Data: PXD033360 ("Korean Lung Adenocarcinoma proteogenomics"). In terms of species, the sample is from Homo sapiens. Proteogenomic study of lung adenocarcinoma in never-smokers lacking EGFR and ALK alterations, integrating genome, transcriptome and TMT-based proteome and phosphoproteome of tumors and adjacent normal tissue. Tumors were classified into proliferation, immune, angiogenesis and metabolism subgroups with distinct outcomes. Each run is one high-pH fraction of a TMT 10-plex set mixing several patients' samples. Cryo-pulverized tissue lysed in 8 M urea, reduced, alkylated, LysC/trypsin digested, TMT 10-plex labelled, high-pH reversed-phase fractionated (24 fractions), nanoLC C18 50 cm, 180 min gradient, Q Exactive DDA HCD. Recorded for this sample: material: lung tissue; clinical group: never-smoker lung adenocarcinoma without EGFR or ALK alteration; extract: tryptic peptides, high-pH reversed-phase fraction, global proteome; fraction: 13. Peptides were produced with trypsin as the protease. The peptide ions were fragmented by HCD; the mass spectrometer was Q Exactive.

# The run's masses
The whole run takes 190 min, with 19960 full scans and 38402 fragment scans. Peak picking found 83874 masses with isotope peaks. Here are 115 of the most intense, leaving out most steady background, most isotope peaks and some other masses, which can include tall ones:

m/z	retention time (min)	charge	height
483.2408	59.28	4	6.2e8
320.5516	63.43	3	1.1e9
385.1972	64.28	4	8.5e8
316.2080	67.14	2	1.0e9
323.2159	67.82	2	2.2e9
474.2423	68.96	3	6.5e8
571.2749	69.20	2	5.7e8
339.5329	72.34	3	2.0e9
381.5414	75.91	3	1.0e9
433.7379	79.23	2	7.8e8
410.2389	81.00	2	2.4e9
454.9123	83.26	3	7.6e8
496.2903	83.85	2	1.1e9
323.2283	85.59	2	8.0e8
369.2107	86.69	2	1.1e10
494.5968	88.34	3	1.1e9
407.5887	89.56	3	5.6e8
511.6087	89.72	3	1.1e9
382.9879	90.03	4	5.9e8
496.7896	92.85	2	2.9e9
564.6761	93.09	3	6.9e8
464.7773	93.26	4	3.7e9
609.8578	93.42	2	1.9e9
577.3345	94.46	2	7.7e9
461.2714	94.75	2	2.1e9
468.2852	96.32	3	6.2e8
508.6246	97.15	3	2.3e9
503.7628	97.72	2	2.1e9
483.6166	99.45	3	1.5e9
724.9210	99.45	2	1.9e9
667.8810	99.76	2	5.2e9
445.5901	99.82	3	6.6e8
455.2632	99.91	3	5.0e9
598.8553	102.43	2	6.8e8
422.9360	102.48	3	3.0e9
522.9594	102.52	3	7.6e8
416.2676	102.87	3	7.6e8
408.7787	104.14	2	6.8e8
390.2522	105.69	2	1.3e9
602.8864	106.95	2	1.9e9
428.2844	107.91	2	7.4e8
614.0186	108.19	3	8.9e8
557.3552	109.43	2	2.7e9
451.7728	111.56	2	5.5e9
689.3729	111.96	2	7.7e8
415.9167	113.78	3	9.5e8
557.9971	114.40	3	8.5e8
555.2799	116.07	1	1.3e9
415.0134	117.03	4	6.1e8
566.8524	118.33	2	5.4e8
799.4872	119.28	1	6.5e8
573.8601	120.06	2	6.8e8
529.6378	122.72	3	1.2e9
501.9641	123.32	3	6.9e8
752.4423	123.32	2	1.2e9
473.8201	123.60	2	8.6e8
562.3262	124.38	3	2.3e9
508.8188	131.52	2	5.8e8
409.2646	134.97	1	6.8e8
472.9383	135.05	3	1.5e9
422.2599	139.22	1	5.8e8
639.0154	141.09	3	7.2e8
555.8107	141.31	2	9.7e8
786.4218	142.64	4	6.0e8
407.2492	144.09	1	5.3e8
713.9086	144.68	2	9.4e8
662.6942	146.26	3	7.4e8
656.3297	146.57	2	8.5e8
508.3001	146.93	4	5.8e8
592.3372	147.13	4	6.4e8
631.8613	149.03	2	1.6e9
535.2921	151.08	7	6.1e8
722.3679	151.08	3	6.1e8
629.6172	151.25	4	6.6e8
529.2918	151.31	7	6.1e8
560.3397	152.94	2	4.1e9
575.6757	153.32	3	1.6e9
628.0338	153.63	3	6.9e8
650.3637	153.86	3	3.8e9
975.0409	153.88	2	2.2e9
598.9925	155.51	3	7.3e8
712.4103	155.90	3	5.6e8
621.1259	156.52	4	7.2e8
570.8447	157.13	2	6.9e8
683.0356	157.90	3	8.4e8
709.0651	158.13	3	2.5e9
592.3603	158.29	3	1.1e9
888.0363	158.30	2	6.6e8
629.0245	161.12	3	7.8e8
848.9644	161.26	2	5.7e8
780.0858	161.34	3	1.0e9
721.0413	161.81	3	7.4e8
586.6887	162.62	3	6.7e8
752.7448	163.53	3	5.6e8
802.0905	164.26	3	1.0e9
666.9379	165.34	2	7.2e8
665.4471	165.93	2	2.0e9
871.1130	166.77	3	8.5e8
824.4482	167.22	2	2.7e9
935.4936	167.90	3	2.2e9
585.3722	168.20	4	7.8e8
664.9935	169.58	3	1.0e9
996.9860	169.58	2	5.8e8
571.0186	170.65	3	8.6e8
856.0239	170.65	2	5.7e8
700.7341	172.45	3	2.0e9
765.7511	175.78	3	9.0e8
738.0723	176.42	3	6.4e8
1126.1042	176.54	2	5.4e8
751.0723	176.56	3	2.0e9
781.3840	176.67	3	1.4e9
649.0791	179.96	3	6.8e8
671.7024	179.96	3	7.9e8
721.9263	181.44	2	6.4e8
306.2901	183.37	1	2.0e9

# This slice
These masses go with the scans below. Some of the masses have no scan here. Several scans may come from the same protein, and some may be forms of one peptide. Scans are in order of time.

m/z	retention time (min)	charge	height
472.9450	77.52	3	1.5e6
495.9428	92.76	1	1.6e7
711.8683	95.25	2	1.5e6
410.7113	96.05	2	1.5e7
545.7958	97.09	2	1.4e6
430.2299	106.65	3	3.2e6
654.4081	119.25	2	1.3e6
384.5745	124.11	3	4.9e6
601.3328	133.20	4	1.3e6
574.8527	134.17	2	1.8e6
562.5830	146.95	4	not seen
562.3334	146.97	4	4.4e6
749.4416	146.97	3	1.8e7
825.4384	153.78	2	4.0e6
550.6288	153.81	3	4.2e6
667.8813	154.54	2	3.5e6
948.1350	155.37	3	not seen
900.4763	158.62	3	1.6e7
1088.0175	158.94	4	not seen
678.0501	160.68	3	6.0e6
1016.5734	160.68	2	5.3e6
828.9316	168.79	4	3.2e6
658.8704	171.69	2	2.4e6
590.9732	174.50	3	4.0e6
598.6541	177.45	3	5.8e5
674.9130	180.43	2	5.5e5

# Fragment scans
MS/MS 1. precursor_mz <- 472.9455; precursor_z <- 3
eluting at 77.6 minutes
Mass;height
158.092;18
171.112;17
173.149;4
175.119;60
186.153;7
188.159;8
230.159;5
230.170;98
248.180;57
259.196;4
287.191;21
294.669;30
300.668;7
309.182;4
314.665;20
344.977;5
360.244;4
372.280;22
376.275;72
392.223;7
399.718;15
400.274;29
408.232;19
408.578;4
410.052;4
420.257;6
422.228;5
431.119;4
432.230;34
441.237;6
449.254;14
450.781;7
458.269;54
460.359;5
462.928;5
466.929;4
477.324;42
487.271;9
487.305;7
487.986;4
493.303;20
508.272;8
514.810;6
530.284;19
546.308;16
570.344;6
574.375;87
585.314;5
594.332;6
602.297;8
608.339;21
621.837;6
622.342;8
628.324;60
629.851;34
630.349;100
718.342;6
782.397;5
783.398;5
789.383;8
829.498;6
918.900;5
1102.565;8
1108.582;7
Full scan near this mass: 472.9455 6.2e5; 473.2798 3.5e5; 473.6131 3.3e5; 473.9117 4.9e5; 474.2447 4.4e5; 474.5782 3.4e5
Labelled peaks:
376.275  y1
477.324  y2
574.375  y3
829.498  y6
493.303  y7^2
432.230  b2
294.669  b3^2
422.228  b6^2
230.159  y2-H2O^2
628.324  b4-NH3
314.665  b4-NH3^2
230.170  whole tag
Top hit: [+229.1629]-SDRGPTPTK[+229.1629]
Conf.: moderate
Could also be: n/a
Protein: Signal-induced proliferation-associated 1-like protein 1 (SIPA1L1, O43166), if the peptide is right

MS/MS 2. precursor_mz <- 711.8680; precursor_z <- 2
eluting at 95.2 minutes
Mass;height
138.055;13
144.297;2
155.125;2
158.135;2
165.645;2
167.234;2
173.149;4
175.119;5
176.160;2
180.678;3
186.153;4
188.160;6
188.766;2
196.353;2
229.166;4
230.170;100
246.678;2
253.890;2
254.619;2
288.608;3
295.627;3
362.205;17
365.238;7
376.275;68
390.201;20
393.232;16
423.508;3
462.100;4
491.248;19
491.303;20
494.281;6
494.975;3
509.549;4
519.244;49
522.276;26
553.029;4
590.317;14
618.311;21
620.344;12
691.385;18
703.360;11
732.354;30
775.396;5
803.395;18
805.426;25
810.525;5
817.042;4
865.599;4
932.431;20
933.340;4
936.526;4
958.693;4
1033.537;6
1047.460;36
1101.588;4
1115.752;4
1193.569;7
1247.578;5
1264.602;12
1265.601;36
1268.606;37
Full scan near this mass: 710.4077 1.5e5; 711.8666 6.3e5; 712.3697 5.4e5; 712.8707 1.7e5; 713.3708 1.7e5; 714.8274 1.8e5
Labelled peaks:
376.275  y1
491.303  y2
620.344  y3
691.385  y4
805.426  y5
1033.537  y7
390.201  b1
519.244  b2
618.311  b3
732.354  b4
803.395  b5
932.431  b6
1047.460  b7
362.205  a1
491.248  a2
590.317  a3
775.396  a5
703.360  precursor-NH3^2
230.170  whole tag
Top hit: [+229.1629]-C[+57.0215]EVNAEDK[+229.1629]
Conf.: very strong
Could also be: n/a
Protein: A-kinase anchor protein 9 (AKAP9, Q99996)

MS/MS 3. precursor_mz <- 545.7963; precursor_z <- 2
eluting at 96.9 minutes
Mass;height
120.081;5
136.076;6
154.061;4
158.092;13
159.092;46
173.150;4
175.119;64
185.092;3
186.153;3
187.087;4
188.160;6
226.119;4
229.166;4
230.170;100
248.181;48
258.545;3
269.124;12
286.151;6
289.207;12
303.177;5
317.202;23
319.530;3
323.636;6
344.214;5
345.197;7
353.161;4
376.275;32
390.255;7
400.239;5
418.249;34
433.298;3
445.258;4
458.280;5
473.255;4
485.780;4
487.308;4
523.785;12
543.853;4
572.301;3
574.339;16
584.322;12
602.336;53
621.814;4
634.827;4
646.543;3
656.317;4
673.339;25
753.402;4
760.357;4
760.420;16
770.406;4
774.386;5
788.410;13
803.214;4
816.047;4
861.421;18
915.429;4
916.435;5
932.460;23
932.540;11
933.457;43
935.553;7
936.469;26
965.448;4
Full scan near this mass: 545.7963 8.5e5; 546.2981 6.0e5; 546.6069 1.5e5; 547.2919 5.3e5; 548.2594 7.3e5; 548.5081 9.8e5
Labelled peaks:
175.119  y1
303.177  y2
673.339  y5
774.386  y6
317.202  b1
418.249  b2
602.336  b4
788.410  b5
158.092  y1-NH3
286.151  y2-NH3
656.317  y5-NH3
400.239  b2-H2O
584.322  b4-H2O
770.406  b5-H2O
289.207  a1
390.255  a2
487.308  a3
574.339  a4
760.420  a5
185.092  internal-PS
159.092  imm. W
230.170  whole tag
Top hit: [+229.1629]-STPSWQR
Conf.: strong
Could also be: n/a
Protein: Signal-induced proliferation-associated 1-like protein 1 (SIPA1L1, O43166)

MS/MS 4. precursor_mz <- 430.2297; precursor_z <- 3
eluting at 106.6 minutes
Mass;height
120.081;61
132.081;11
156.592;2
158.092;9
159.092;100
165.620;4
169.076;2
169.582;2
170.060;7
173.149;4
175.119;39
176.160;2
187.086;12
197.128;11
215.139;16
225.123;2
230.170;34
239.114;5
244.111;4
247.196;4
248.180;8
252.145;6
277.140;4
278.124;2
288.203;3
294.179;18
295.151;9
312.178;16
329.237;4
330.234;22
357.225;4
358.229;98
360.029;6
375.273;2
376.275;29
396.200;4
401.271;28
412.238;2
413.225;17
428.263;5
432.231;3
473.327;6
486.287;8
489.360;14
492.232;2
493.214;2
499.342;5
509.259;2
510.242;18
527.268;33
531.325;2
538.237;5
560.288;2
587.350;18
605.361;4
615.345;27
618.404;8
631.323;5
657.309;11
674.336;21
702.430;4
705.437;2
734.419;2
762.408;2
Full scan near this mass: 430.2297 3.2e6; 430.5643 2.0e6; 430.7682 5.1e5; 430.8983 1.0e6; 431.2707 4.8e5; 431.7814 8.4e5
Labelled peaks:
175.119  y1
312.178  y2
156.592  y2^2
413.225  y3
527.268  y4
674.336  y5
358.229  b1
615.345  b3
762.408  b4
158.092  y1-NH3
295.151  y2-NH3
396.200  y3-NH3
509.259  y4-H2O
510.242  y4-NH3
657.309  y5-NH3
412.238  b2-NH3
330.234  a1
401.271  a2
587.350  a3
734.419  a4
239.114  internal-TH
120.081  imm. F
159.092  imm. W
230.170  whole tag
Top hit: [+229.1629]-QAWFNTHR
Conf.: very strong
Could also be: n/a
Protein: PAT complex subunit CCDC47 (CCDC47, Q96A33)

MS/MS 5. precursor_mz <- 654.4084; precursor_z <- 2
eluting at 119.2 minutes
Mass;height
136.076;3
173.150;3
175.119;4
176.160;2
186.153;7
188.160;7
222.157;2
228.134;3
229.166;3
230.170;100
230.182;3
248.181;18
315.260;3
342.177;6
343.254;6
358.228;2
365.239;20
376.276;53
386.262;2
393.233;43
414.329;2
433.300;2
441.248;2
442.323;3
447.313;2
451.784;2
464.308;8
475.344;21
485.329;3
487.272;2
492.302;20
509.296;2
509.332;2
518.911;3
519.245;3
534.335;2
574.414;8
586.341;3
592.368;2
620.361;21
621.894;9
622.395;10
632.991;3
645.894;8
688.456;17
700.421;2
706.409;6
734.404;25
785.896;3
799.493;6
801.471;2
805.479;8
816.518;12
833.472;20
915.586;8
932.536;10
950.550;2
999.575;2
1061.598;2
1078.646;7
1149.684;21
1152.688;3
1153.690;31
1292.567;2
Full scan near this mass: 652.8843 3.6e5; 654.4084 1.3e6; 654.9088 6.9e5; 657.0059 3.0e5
Labelled peaks:
376.276  y1
475.344  y2
574.414  y3
688.456  y4
816.518  y5
915.586  y6
393.233  b1
492.302  b2
620.361  b3
734.404  b4
833.472  b5
932.536  b6
799.493  y5-NH3
365.239  a1
464.308  a2
592.368  a3
706.409  a4
805.479  a5
645.894  precursor-NH3^2
228.134  internal-VQ
342.177  internal-VQN
441.248  internal-VQNV
136.076  imm. Y
230.170  whole tag
Top hit: [+229.1629]-YVQNVVK[+229.1629]
Conf.: very strong
Could also be: n/a
Protein: AP-3 complex subunit delta-1 (AP3D1, O14617)

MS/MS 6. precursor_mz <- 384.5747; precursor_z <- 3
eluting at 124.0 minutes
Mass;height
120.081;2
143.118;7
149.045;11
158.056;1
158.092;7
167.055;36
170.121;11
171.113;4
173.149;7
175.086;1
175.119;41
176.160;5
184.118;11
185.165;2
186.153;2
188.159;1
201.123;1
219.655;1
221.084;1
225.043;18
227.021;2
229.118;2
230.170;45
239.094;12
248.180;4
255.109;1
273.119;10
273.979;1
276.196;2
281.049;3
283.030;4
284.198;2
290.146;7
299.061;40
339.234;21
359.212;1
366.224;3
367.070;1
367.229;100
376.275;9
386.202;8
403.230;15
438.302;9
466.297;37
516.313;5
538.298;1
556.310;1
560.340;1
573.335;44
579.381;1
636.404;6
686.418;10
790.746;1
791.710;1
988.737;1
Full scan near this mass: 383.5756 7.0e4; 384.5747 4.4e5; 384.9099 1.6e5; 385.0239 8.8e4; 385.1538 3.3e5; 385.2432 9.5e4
Labelled peaks:
175.119  y1
290.146  y2
403.230  y3
516.313  y4
573.335  y5
686.418  y6
367.229  b1
184.118  b1^2
466.297  b2
579.381  b3
636.404  b4
158.092  y1-NH3
273.119  y2-NH3
386.202  y3-NH3
556.310  y5-NH3
339.234  a1
438.302  a2
143.118  internal-LG-CO
171.113  internal-LG
201.123  internal-LD-CO
229.118  internal-LD
284.198  internal-LGI
230.170  whole tag
Top hit: [+229.1629]-HVLGILDR
Conf.: very strong
Could also be: n/a
Protein: A-kinase anchor protein 9 (AKAP9, Q99996)

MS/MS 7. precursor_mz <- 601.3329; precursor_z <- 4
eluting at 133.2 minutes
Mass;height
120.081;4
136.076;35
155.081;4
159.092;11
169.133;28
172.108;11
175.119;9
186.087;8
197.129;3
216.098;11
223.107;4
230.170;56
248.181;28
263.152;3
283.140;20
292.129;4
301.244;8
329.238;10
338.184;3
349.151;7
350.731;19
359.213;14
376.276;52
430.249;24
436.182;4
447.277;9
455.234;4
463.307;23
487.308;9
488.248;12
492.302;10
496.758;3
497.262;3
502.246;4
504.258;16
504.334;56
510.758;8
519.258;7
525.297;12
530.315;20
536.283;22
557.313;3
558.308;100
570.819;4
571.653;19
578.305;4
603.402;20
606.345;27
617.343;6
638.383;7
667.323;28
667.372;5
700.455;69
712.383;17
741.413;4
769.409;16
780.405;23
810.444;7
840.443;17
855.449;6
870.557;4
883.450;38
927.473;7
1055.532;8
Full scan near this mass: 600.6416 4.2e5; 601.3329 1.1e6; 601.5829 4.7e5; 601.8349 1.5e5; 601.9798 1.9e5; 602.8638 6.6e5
Labelled peaks:
376.276  y1
504.334  y2
603.402  y3
700.455  y4
350.731  y4^2
870.557  y6
359.213  b1
430.249  b2
558.308  b3
712.383  b5
840.443  b6
927.473  b7
1055.532  b8
487.308  y2-NH3
530.315  a3
155.081  internal-PG
169.133  internal-PV-CO
186.087  internal-GQ
197.129  internal-PV
216.098  internal-QS
283.140  internal-QPG
292.129  internal-YQ
349.151  internal-YQG
436.182  internal-SYQG
136.076  imm. Y
230.170  whole tag
Top hit: [+229.1629]-EAQPGQSQVSYQGLPVQK[+229.1629]
Conf.: very strong
Could also be: n/a
Protein: Latent-transforming growth factor beta-binding protein 1 (LTBP1, Q14766)

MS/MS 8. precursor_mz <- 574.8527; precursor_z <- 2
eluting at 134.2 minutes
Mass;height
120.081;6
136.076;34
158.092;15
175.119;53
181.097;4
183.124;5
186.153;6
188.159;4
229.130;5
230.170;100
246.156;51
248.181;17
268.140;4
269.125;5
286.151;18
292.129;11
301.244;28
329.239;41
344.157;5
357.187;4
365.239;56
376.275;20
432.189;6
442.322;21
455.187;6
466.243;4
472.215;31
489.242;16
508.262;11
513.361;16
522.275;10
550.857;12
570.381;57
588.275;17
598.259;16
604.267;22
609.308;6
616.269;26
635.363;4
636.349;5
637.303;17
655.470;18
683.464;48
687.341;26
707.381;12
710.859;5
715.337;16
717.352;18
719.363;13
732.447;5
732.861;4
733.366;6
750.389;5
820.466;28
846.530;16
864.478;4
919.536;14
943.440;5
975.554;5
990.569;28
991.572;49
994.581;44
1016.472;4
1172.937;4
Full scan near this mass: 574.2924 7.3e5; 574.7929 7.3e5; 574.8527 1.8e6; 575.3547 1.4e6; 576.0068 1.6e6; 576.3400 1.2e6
Labelled peaks:
175.119  y1
466.243  y3
636.349  y5
707.381  y6
820.466  y7
329.239  b1
442.322  b2
513.361  b3
570.381  b4
683.464  b5
846.530  b6
158.092  y1-NH3
286.151  y2-NH3
301.244  a1
655.470  a5
136.076  imm. Y
230.170  whole tag
Top hit: [+229.1629]-VIAGLYQR
Conf.: very strong
Could also be: n/a
Protein: DNA-dependent protein kinase catalytic subunit (PRKDC, P78527)

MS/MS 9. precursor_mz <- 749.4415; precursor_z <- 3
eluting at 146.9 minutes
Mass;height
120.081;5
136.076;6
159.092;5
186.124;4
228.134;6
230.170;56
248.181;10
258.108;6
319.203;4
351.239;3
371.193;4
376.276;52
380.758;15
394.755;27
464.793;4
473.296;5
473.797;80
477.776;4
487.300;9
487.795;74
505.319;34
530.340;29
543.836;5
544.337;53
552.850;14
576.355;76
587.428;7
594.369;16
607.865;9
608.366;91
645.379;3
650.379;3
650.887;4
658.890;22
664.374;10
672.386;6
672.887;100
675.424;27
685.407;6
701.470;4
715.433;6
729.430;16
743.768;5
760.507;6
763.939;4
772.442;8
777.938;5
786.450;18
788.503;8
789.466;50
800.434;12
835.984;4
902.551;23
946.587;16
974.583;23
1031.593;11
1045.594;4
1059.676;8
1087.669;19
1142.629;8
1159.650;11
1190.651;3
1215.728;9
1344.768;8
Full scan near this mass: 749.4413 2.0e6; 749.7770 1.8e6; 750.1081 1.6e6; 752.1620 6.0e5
Labelled peaks:
376.276  y1
505.319  y2
576.355  y3
675.424  y4
789.466  y5
902.551  y6
1031.593  y7
1159.650  y8
587.428  b1
701.470  b3
351.239  b3^2
788.503  b4
394.755  b4^2
974.583  b5
487.795  b5^2
1087.669  b6
544.337  b6^2
1215.728  b7
608.366  b7^2
1344.768  b8
672.887  b8^2
729.430  b9^2
786.450  b10^2
835.984  b11^2
772.442  y5-NH3
1142.629  y8-NH3
664.374  b8-NH3^2
777.938  b10-NH3^2
760.507  a4
946.587  a5
1059.676  a6
743.768  precursor-NH3^3
228.134  internal-IN
258.108  internal-QE
371.193  internal-IQE
159.092  imm. W
230.170  whole tag
Top hit: [+229.1629]-K[+229.1629]GGSWIQEINVAEK[+229.1629]
Conf.: very strong
Could also be: n/a
Protein: DNA-dependent protein kinase catalytic subunit (PRKDC, P78527)

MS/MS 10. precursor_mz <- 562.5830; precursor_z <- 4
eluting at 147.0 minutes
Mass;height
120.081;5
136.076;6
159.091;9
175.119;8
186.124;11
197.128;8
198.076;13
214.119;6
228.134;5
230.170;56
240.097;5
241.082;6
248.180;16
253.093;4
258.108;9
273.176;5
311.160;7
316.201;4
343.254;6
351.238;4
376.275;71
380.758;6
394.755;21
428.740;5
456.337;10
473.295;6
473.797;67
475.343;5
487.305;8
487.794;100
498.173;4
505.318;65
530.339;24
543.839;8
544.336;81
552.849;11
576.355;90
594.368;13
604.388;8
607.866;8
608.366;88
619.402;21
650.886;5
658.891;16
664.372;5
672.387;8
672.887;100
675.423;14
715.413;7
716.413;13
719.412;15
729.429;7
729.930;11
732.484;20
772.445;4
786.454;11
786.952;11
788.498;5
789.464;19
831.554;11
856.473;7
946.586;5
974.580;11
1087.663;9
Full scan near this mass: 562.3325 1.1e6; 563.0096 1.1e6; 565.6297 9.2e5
Labelled peaks:
376.275  y1
505.318  y2
576.355  y3
675.423  y4
789.464  y5
351.238  b3^2
788.498  b4
394.755  b4^2
974.580  b5
487.794  b5^2
1087.663  b6
544.336  b6^2
608.366  b7^2
672.887  b8^2
729.429  b9^2
786.454  b10^2
487.305  y2-H2O
772.445  y5-NH3
664.372  b8-NH3^2
946.586  a5
186.124  internal-NV-CO
214.119  internal-NV
228.134  internal-IN
240.097  internal-QE-H2O
258.108  internal-QE
159.091  imm. W
230.170  whole tag
729.930  b9^2 M+1
786.952  b10^2 M+1
Top hit: [+229.1629]-K[+229.1629]GGSWIQEINVAEK[+229.1629] via the M+1 peak
Conf.: very strong
Could also be: n/a
Protein: DNA-dependent protein kinase catalytic subunit (PRKDC, P78527)

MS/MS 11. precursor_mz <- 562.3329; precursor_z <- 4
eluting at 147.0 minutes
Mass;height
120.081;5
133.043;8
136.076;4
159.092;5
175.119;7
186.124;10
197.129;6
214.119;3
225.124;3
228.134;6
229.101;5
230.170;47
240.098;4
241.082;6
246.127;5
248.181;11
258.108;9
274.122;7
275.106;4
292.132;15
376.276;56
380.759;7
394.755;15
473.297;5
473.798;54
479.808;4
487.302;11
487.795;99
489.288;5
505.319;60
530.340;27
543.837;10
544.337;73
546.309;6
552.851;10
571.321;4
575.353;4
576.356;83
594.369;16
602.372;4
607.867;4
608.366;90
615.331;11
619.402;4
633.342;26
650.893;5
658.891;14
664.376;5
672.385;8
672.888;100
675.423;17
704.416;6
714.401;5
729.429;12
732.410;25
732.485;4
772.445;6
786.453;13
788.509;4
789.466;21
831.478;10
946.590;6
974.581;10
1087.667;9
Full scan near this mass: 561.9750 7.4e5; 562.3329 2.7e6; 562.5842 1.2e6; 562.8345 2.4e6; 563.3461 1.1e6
Same neutral mass as scan 9, in a different charge state and at about the same time. Recurring here: that scan's b8^2, b9^2, b10^2, y1, y2, y3, y4 and y5.
Labelled peaks:
376.276  y1
505.319  y2
576.356  y3
675.423  y4
789.466  y5
788.509  b4
394.755  b4^2
974.581  b5
487.795  b5^2
1087.667  b6
544.337  b6^2
608.366  b7^2
672.888  b8^2
729.429  b9^2
786.453  b10^2
772.445  y5-NH3
571.321  y8-H2O^2
664.376  b8-NH3^2
946.590  a5
186.124  internal-NV-CO
214.119  internal-NV
228.134  internal-IN
240.098  internal-QE-H2O
258.108  internal-QE
159.092  imm. W
230.170  whole tag
Top hit: [+229.1629]-K[+229.1629]GGSWIQEINVAEK[+229.1629]
Conf.: very strong
Could also be: n/a
Protein: DNA-dependent protein kinase catalytic subunit (PRKDC, P78527)

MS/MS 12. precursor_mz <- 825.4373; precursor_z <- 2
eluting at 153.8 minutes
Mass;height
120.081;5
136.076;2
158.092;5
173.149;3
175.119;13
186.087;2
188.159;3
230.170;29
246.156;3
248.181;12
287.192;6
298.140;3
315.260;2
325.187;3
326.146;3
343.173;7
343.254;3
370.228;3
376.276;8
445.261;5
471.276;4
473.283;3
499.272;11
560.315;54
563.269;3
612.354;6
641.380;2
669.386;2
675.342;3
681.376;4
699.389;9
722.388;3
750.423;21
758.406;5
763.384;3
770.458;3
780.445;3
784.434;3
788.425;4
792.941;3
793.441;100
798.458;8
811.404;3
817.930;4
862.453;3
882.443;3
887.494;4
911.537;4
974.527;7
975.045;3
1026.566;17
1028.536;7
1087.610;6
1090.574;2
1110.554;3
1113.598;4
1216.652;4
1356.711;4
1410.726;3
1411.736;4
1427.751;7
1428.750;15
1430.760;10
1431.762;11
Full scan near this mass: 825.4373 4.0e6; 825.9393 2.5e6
Labelled peaks:
175.119  y1
246.156  y2
473.283  y4
560.315  y5
675.342  y6
788.425  y7
887.494  y8
974.527  y9
1087.610  y10
1216.652  y11
287.192  b1
563.269  b3
763.384  b5
862.453  b6
1090.574  b8
158.092  y1-NH3
343.173  y3-NH3
370.228  b2-CH4SO
499.272  b3-CH4SO
612.354  b4-CH4SO
699.389  b5-CH4SO
798.458  b6-CH4SO
911.537  b7-CH4SO
1026.566  b8-CH4SO
1113.598  b9-CH4SO
793.441  precursor-CH4SO^2
230.170  whole tag
Top hit: [+229.1629]-GM[+15.9949]ELSVLDSLNAR
Conf.: very strong
Could also be: n/a
Protein: AP-3 complex subunit delta-1 (AP3D1, O14617)

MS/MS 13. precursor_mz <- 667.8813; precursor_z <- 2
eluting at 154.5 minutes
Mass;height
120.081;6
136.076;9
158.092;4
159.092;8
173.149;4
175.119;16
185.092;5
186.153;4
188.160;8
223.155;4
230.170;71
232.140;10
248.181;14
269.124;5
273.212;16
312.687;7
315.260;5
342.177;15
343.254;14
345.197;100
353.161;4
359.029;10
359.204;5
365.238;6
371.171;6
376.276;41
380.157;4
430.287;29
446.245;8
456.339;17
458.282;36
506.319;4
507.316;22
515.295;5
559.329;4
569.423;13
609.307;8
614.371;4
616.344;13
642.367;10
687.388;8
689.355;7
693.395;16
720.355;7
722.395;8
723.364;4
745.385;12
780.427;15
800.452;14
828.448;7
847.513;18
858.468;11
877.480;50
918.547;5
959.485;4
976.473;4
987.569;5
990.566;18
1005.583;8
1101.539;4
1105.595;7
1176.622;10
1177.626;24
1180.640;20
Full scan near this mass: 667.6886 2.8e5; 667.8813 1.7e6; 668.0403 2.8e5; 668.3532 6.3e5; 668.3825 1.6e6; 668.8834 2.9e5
Labelled peaks:
376.276  y1
507.316  y2
693.395  y3
780.427  y4
877.480  y5
990.566  y6
345.197  b1
458.282  b2
642.367  b4
828.448  b5
959.485  b6
430.287  a2
614.371  a4
800.452  a5
185.092  internal-PS
353.161  internal-PSW-H2O
371.171  internal-PSW
159.092  imm. W
230.170  whole tag
Top hit: [+229.1629]-DLPSWMK[+229.1629]
Conf.: very strong
Could also be: n/a
Protein: DNA-dependent protein kinase catalytic subunit (PRKDC, P78527)

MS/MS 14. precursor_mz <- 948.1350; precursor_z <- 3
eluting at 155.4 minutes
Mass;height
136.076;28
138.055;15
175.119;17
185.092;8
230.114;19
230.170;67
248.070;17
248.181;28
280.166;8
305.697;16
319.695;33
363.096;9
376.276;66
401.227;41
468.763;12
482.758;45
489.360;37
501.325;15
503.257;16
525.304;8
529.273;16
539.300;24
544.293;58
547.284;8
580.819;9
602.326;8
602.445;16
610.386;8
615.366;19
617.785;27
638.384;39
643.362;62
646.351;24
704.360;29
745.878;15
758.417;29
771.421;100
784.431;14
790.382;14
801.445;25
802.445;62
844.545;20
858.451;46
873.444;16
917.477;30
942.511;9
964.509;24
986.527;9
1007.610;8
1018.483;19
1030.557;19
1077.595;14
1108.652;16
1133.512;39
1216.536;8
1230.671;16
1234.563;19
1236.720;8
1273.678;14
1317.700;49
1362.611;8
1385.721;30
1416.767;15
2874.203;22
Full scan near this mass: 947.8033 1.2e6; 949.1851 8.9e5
Labelled peaks:
175.119  y1
544.293  b3
643.362  b4
771.421  b5
858.451  b6
1018.483  b7
1133.512  b8
1234.563  b9
1362.611  b10
547.284  y5-CH4SO
646.351  y6-CH4SO
802.445  y8-CH4SO
1030.557  y10-CH4SO
1230.671  y12-CH4SO
1317.700  y13-CH4SO
1416.767  y14-CH4SO
615.366  a4
363.096  internal-SC[+57.0215]D
230.170  whole tag
Top hit: [+229.1629]-AENVQSC[+57.0215]DTQVSSLLDGVVTM[+15.9949]TSR
Conf.: strong
Could also be: n/a
Protein: A-kinase anchor protein 9 (AKAP9, Q99996)

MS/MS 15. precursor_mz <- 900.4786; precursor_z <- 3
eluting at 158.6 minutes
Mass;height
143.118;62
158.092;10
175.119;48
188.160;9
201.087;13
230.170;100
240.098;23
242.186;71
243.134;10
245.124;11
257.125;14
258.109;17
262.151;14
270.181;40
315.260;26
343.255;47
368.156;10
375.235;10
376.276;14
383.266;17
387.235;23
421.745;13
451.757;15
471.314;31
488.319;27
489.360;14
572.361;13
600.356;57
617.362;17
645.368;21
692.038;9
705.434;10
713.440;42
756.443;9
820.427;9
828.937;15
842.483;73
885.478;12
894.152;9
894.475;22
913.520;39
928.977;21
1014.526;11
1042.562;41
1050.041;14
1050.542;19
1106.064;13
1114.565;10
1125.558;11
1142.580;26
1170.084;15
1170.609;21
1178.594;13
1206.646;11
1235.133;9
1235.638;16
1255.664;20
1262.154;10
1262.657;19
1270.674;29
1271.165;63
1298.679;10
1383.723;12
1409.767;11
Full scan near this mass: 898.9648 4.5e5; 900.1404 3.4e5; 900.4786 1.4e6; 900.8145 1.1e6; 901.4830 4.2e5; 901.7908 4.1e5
Labelled peaks:
175.119  y1
262.151  y2
375.235  y3
488.319  y4
617.362  y5
387.235  y6^2
451.757  y7^2
828.937  y13^2
928.977  y15^2
1050.041  y17^2
1114.565  y18^2
1178.594  y19^2
343.255  b1
471.314  b2
600.356  b3
713.440  b4
842.483  b5
913.520  b6
1042.562  b7
1298.679  b9
1106.064  b16^2
1262.657  b19^2
158.092  y1-NH3
245.124  y2-NH3
756.443  y6-NH3
885.478  y7-NH3
1014.526  y8-NH3
1142.580  y9-NH3
1255.664  y10-NH3
1383.723  y11-NH3
820.427  y13-NH3^2
1170.084  y19-NH3^2
315.260  a1
572.361  a3
894.475  precursor-NH3^3
201.087  internal-EA
240.098  internal-QE-H2O
243.134  internal-EL
257.125  internal-QQ
258.109  internal-QE
230.170  whole tag
1050.542  y17^2 M+1
Top hit: [+229.1629]-LQELEAEQQQIQEERELLSR via the M+1 peak
Conf.: very strong
Could also be: n/a
Protein: A-kinase anchor protein 9 (AKAP9, Q99996)

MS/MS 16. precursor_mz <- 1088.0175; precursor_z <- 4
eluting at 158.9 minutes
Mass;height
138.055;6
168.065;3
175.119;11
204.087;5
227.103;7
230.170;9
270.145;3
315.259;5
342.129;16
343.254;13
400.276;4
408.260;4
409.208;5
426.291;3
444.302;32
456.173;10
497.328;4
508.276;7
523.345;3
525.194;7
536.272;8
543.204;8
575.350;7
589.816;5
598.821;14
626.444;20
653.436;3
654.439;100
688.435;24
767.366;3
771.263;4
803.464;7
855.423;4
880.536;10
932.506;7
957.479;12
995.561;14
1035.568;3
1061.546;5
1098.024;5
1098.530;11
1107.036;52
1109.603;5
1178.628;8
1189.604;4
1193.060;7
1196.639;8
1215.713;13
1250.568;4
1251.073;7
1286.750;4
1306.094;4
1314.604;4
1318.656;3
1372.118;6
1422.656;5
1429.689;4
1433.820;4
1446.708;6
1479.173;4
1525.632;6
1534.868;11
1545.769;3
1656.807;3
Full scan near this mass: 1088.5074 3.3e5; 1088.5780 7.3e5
Labelled peaks:
175.119  y1
575.350  y5
688.435  y6
803.464  y7
932.506  y8
1061.546  y9
1189.604  y10
1318.656  y11
1446.708  y12
1545.769  y13
343.254  b1
444.302  b2
654.439  b4
880.536  b6
995.561  b7
1109.603  b8
1196.639  b9
1429.689  y12-NH3
1656.807  y14-H2O
426.291  b2-H2O
523.345  b3-H2O
1178.628  b9-H2O
315.259  a1
626.444  a4
227.103  internal-PE
342.129  internal-PED
456.173  internal-PEDN
543.204  internal-PEDNS
230.170  whole tag
Top hit: [+229.1629]-LTPLPEDNSMNVDQDGDPSDRM[+15.9949]EVQEQEEDISSLIR via the M+2 peak
Conf.: weak
Could also be: [+229.1629]-LTPLPEDNSM[+15.9949]NVDQDGDPSDRMEVQEQEEDISSLIR via the M+2 peak (very weak); [+229.1629]-LTPLPEDNSMNVDQDGDP[+15.9949]SDRMEVQEQEEDISSLIR via the M+2 peak (very weak); [+229.1629]-LTPLPEDNSMN[+0.9840]VDQDGDPSDRM[+15.9949]EVQEQEEDISSLIR via the M+1 peak (very weak)
Protein: DNA-dependent protein kinase catalytic subunit (PRKDC, P78527)

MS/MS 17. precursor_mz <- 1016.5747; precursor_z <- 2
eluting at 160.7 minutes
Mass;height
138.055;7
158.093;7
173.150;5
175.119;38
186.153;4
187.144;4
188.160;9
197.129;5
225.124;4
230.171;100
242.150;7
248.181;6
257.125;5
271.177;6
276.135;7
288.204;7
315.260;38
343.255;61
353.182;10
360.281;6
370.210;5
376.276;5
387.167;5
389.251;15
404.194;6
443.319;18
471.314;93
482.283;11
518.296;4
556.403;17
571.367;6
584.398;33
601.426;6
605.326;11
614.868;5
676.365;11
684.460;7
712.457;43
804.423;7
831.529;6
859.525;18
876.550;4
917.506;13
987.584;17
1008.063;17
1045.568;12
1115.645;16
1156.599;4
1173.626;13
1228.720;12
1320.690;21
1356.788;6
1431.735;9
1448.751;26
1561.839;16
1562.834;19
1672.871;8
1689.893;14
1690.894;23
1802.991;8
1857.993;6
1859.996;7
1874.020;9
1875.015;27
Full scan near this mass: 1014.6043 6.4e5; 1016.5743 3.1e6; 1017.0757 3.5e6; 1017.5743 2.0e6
Labelled peaks:
175.119  y1
288.204  y2
389.251  y3
518.296  y4
605.326  y5
676.365  y6
804.423  y7
917.506  y8
1045.568  y9
1173.626  y10
1320.690  y11
1448.751  y12
1561.839  y13
1689.893  y14
343.255  b1
471.314  b2
584.398  b3
712.457  b4
859.525  b5
987.584  b6
1115.645  b7
1228.720  b8
1356.788  b9
158.093  y1-NH3
271.177  y2-NH3
1156.599  y10-NH3
1431.735  y12-NH3
1672.871  y14-NH3
315.260  a1
443.319  a2
556.403  a3
684.460  a4
831.529  a5
1008.063  precursor-NH3^2
242.150  internal-QI
257.125  internal-QQ
276.135  internal-QF
370.210  internal-QIQ
404.194  internal-QFQ
230.171  whole tag
1562.834  y13 M+1
1690.894  y14 M+1
Top hit: [+229.1629]-LQIQFQQLQASETLR
Conf.: very strong
Could also be: n/a
Protein: A-kinase anchor protein 9 (AKAP9, Q99996)

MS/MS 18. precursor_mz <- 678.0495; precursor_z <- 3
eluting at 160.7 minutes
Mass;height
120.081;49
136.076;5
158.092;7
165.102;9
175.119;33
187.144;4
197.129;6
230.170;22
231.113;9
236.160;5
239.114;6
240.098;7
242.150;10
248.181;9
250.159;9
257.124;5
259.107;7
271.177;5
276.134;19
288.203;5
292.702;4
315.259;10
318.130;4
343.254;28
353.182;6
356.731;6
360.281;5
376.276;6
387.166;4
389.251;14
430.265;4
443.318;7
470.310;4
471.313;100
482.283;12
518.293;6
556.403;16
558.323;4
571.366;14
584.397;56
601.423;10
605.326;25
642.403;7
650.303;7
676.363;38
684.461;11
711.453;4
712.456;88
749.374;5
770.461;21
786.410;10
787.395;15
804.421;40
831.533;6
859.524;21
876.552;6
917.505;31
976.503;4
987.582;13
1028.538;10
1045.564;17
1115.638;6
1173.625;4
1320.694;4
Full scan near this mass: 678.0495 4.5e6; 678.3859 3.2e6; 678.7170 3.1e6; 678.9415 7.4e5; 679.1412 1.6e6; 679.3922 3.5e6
The same neutral mass as scan 17, at another charge and at about the same time. The peaks in common include scan 17's y4, y5, y6, y7, y8, y9, y10 and y11.
Labelled peaks:
175.119  y1
288.203  y2
389.251  y3
518.293  y4
605.326  y5
676.363  y6
804.421  y7
917.505  y8
1045.564  y9
1173.625  y10
1320.694  y11
343.254  b1
471.313  b2
584.397  b3
712.456  b4
859.524  b5
987.582  b6
1115.638  b7
158.092  y1-NH3
271.177  y2-NH3
786.410  y7-H2O
787.395  y7-NH3
1028.538  y9-NH3
315.259  a1
443.318  a2
556.403  a3
684.461  a4
831.533  a5
242.150  internal-QI
257.124  internal-QQ
276.134  internal-QF
318.130  internal-SET
120.081  imm. F
230.170  whole tag
Top hit: [+229.1629]-LQIQFQQLQASETLR
Conf.: very strong
Could also be: n/a
Protein: A-kinase anchor protein 9 (AKAP9, Q99996)

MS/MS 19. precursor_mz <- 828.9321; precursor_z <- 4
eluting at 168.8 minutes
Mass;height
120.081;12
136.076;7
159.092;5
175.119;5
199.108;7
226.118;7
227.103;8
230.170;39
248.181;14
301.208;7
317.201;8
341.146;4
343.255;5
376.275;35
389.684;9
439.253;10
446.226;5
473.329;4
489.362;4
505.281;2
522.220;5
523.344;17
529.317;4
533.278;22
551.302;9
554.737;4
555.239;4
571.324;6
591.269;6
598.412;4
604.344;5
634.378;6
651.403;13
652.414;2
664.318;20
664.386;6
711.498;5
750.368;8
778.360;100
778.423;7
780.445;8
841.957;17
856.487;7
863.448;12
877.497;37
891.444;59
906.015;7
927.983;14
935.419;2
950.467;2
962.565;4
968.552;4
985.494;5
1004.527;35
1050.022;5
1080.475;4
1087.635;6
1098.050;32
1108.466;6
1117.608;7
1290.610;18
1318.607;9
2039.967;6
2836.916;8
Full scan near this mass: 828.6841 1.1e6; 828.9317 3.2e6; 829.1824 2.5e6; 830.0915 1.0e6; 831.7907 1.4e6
Labelled peaks:
376.275  y1
523.344  y2
651.403  y3
780.445  y4
877.497  y5
439.253  y5^2
1087.635  y7
841.957  y11^2
927.983  y13^2
985.494  y14^2
1098.050  y16^2
317.201  b1
533.278  b3
664.318  b4
778.360  b5
891.444  b6
1004.527  b7
1117.608  b8
634.378  y3-NH3
505.281  a3
750.368  a5
863.448  a6
199.108  internal-PE-CO
226.118  internal-PQ
227.103  internal-PE
341.146  internal-PQD
120.081  imm. F
136.076  imm. Y
230.170  whole tag
Top hit: [+229.1629]-SSEMNILIPQDGDYREFPIPEQFK[+229.1629] via the M+1 peak
Conf.: very strong
Could also be: n/a
Protein: Adenylyl cyclase-associated protein 2 (CAP2, P40123)

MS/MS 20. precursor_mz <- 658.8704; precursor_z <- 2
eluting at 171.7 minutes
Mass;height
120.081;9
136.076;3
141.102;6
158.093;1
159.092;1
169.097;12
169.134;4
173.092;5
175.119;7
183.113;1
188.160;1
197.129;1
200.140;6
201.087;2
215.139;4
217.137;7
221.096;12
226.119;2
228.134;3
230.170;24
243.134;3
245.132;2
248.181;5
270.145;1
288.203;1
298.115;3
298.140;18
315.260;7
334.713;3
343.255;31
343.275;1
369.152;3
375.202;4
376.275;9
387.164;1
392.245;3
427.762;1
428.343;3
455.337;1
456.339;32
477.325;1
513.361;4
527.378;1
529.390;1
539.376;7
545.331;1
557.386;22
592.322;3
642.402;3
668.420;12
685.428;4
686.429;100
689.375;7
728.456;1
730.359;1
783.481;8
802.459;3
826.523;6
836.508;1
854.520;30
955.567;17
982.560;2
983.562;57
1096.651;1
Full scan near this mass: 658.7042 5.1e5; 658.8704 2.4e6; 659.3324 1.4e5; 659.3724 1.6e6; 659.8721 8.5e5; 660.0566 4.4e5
Labelled peaks:
221.096  y2
343.255  b1
456.339  b2
557.386  b3
686.429  b4
783.481  b5
854.520  b6
983.562  b7
1096.651  b8
539.376  b3-H2O
668.420  b4-H2O
836.508  b6-H2O
315.260  a1
428.343  a2
529.390  a3
826.523  a6
955.567  a7
141.102  internal-PA-CO
169.097  internal-PA
173.092  internal-AE-CO
197.129  internal-IT-H2O
201.087  internal-AE
215.139  internal-IT
217.137  internal-IM-CO
243.134  internal-EI
245.132  internal-IM
298.140  internal-EPA
230.170  whole tag
Top hit: [+229.1629]-LITEPAEIMA
Conf.: very strong
Could also be: n/a
Protein: Adenylyl cyclase-associated protein 2 (CAP2, P40123)

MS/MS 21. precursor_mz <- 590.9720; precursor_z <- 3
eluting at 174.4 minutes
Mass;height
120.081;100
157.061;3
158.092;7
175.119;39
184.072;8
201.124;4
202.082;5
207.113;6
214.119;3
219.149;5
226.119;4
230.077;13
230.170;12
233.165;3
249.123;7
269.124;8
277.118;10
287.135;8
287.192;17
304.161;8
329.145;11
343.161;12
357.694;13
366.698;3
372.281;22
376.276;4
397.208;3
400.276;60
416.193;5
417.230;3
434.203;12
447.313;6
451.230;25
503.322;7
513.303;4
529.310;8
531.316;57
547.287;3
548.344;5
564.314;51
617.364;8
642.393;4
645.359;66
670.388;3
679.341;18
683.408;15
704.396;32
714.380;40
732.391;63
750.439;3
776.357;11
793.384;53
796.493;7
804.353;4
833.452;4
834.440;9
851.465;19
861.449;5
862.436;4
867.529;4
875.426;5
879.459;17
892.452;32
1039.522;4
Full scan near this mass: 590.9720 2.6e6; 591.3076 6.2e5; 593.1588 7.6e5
Labelled peaks:
175.119  y1
304.161  y2
451.230  y3
226.119  y3^2
564.314  y4
679.341  y5
793.384  y6
892.452  y7
1039.522  y8
287.192  b1
400.276  b2
531.316  b3
645.359  b4
732.391  b5
879.459  b6
158.092  y1-NH3
287.135  y2-NH3
434.203  y3-NH3
547.287  y4-NH3
776.357  y6-NH3
875.426  y7-NH3
513.303  b3-H2O
714.380  b5-H2O
861.449  b6-H2O
862.436  b6-NH3
372.281  a2
503.322  a3
617.364  a4
704.396  a5
851.465  a6
184.072  internal-NS-H2O
202.082  internal-NS
214.119  internal-VN
230.077  internal-ND
249.123  internal-FE-CO
277.118  internal-FE
329.145  internal-VND
343.161  internal-NDI
120.081  imm. F
230.170  whole tag
Top hit: [+229.1629]-GIMNSFVNDIFER
Conf.: very strong
Could also be: n/a
Protein: Histone H2B type 1-J (H2BC11, P06899) (or a close relative)

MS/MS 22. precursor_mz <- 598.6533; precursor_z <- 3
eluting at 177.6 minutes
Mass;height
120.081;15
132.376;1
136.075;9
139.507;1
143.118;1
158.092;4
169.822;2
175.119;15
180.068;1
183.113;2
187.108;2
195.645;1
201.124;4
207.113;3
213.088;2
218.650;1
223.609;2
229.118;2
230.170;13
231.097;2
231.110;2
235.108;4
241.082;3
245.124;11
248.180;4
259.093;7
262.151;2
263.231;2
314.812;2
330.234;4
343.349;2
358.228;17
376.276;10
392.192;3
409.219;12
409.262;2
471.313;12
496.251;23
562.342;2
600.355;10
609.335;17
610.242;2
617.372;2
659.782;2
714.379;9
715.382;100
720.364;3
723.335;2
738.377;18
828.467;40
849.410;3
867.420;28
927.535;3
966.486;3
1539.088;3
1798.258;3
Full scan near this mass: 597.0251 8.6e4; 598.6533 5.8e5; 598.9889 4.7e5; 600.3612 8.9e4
Labelled peaks:
175.119  y1
262.151  y2
409.219  y3
496.251  y4
609.335  y5
738.377  y6
867.420  y7
966.486  y8
358.228  b1
471.313  b2
600.355  b3
715.382  b4
828.467  b5
927.535  b6
158.092  y1-NH3
245.124  y2-NH3
392.192  y3-NH3
720.364  y6-H2O
849.410  y7-H2O
330.234  a1
183.113  internal-LS-H2O
201.124  internal-LS
207.113  internal-SF-CO
229.118  internal-DL
231.097  internal-EE-CO
235.108  internal-SF
241.082  internal-EE-H2O
259.093  internal-EE
120.081  imm. F
230.170  whole tag
Top hit: [+229.1629]-QLEDLVEELSFSR
Conf.: very strong
Could also be: n/a
Protein: A-kinase anchor protein 9 (AKAP9, Q99996)

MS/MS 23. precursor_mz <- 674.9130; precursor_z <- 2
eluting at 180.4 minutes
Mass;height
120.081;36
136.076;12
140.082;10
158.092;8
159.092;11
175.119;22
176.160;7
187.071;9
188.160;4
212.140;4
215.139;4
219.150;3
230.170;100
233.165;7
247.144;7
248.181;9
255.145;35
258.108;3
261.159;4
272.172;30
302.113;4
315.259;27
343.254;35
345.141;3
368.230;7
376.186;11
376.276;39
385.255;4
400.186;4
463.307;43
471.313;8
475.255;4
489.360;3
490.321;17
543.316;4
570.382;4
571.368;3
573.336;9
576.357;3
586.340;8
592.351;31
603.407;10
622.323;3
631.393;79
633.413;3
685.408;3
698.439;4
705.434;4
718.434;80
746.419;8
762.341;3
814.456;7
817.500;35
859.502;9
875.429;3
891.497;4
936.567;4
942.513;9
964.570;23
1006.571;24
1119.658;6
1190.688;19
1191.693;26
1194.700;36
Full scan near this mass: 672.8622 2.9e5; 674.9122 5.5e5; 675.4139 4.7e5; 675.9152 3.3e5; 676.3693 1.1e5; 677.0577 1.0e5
Labelled peaks:
175.119  y1
272.172  y2
385.255  y3
631.393  y5
746.419  y6
859.502  y7
1006.571  y8
343.254  b1
490.321  b2
603.407  b3
718.434  b4
817.500  b5
964.570  b6
158.092  y1-NH3
255.145  y2-NH3
368.230  y3-NH3
315.259  a1
219.150  internal-VF-CO
233.165  internal-FL-CO
247.144  internal-VF
261.159  internal-FL
376.186  internal-FLD
475.255  internal-FLDV
120.081  imm. F
230.170  whole tag
Top hit: [+229.1629]-IFLDVFLPR
Conf.: very strong
Could also be: n/a
Protein: DNA-dependent protein kinase catalytic subunit (PRKDC, P78527)

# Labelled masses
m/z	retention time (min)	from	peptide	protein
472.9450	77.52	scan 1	[+229.1629]-SDRGPTPTK[+229.1629] (uncertain)	SIPA1L1, if the peptide is right
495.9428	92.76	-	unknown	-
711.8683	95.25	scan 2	[+229.1629]-C[+57.0215]EVNAEDK[+229.1629]	AKAP9
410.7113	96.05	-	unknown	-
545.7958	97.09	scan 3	[+229.1629]-STPSWQR	SIPA1L1
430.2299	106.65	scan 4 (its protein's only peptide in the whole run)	[+229.1629]-QAWFNTHR	CCDC47 (rests on one peptide)
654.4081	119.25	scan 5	[+229.1629]-YVQNVVK[+229.1629]	AP3D1
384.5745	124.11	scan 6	[+229.1629]-HVLGILDR	AKAP9
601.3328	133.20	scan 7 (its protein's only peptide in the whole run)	[+229.1629]-EAQPGQSQVSYQGLPVQK[+229.1629]	LTBP1 (rests on one peptide)
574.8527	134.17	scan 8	[+229.1629]-VIAGLYQR	PRKDC
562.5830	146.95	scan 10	[+229.1629]-K[+229.1629]GGSWIQEINVAEK[+229.1629] via the M+1 peak	PRKDC
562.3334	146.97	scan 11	[+229.1629]-K[+229.1629]GGSWIQEINVAEK[+229.1629]	PRKDC
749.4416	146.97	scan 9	[+229.1629]-K[+229.1629]GGSWIQEINVAEK[+229.1629]	PRKDC
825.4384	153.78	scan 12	[+229.1629]-GM[+15.9949]ELSVLDSLNAR	AP3D1
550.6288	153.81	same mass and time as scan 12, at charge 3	[+229.1629]-GM[+15.9949]ELSVLDSLNAR	AP3D1
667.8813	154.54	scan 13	[+229.1629]-DLPSWMK[+229.1629]	PRKDC
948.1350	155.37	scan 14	[+229.1629]-AENVQSC[+57.0215]DTQVSSLLDGVVTM[+15.9949]TSR	AKAP9
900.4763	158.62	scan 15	[+229.1629]-LQELEAEQQQIQEERELLSR via the M+1 peak	AKAP9
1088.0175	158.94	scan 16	[+229.1629]-LTPLPEDNSMNVDQDGDPSDRM[+15.9949]EVQEQEEDISSLIR via the M+2 peak (modification uncertain)	PRKDC
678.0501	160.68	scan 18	[+229.1629]-LQIQFQQLQASETLR	AKAP9
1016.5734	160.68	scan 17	[+229.1629]-LQIQFQQLQASETLR	AKAP9
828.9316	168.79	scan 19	[+229.1629]-SSEMNILIPQDGDYREFPIPEQFK[+229.1629] via the M+1 peak	CAP2
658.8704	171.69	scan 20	[+229.1629]-LITEPAEIMA	CAP2
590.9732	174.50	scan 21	[+229.1629]-GIMNSFVNDIFER	H2BC11 (or a close relative)
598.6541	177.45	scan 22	[+229.1629]-QLEDLVEELSFSR	AKAP9
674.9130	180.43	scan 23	[+229.1629]-IFLDVFLPR	PRKDC

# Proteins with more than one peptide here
- Scans 2, 6, 14, 15, 17, 18 and 22: 6 peptides of A-kinase anchor protein 9 (AKAP9, Q99996). These scans cover residues 238-252, 529-541, 1006-1029, 1220-1227, 1752-1759 and 1959-1978 of its 3907 residues.
- Scans 5 and 12: 2 peptides of AP-3 complex subunit delta-1 (AP3D1, O14617). These scans cover residues 522-528 and 963-975 of its 1153 residues.
- Scans 8, 9, 10, 11, 13, 16 and 23: 5 peptides of DNA-dependent protein kinase catalytic subunit (PRKDC, P78527). These scans cover residues 905-913, 2121-2127, 3197-3232, 3373-3380 and 4023-4036 of its 4128 residues.
- Scans 19 and 20: 2 peptides of Adenylyl cyclase-associated protein 2 (CAP2, P40123). These scans cover residues 437-460 and 468-477 of its 477 residues.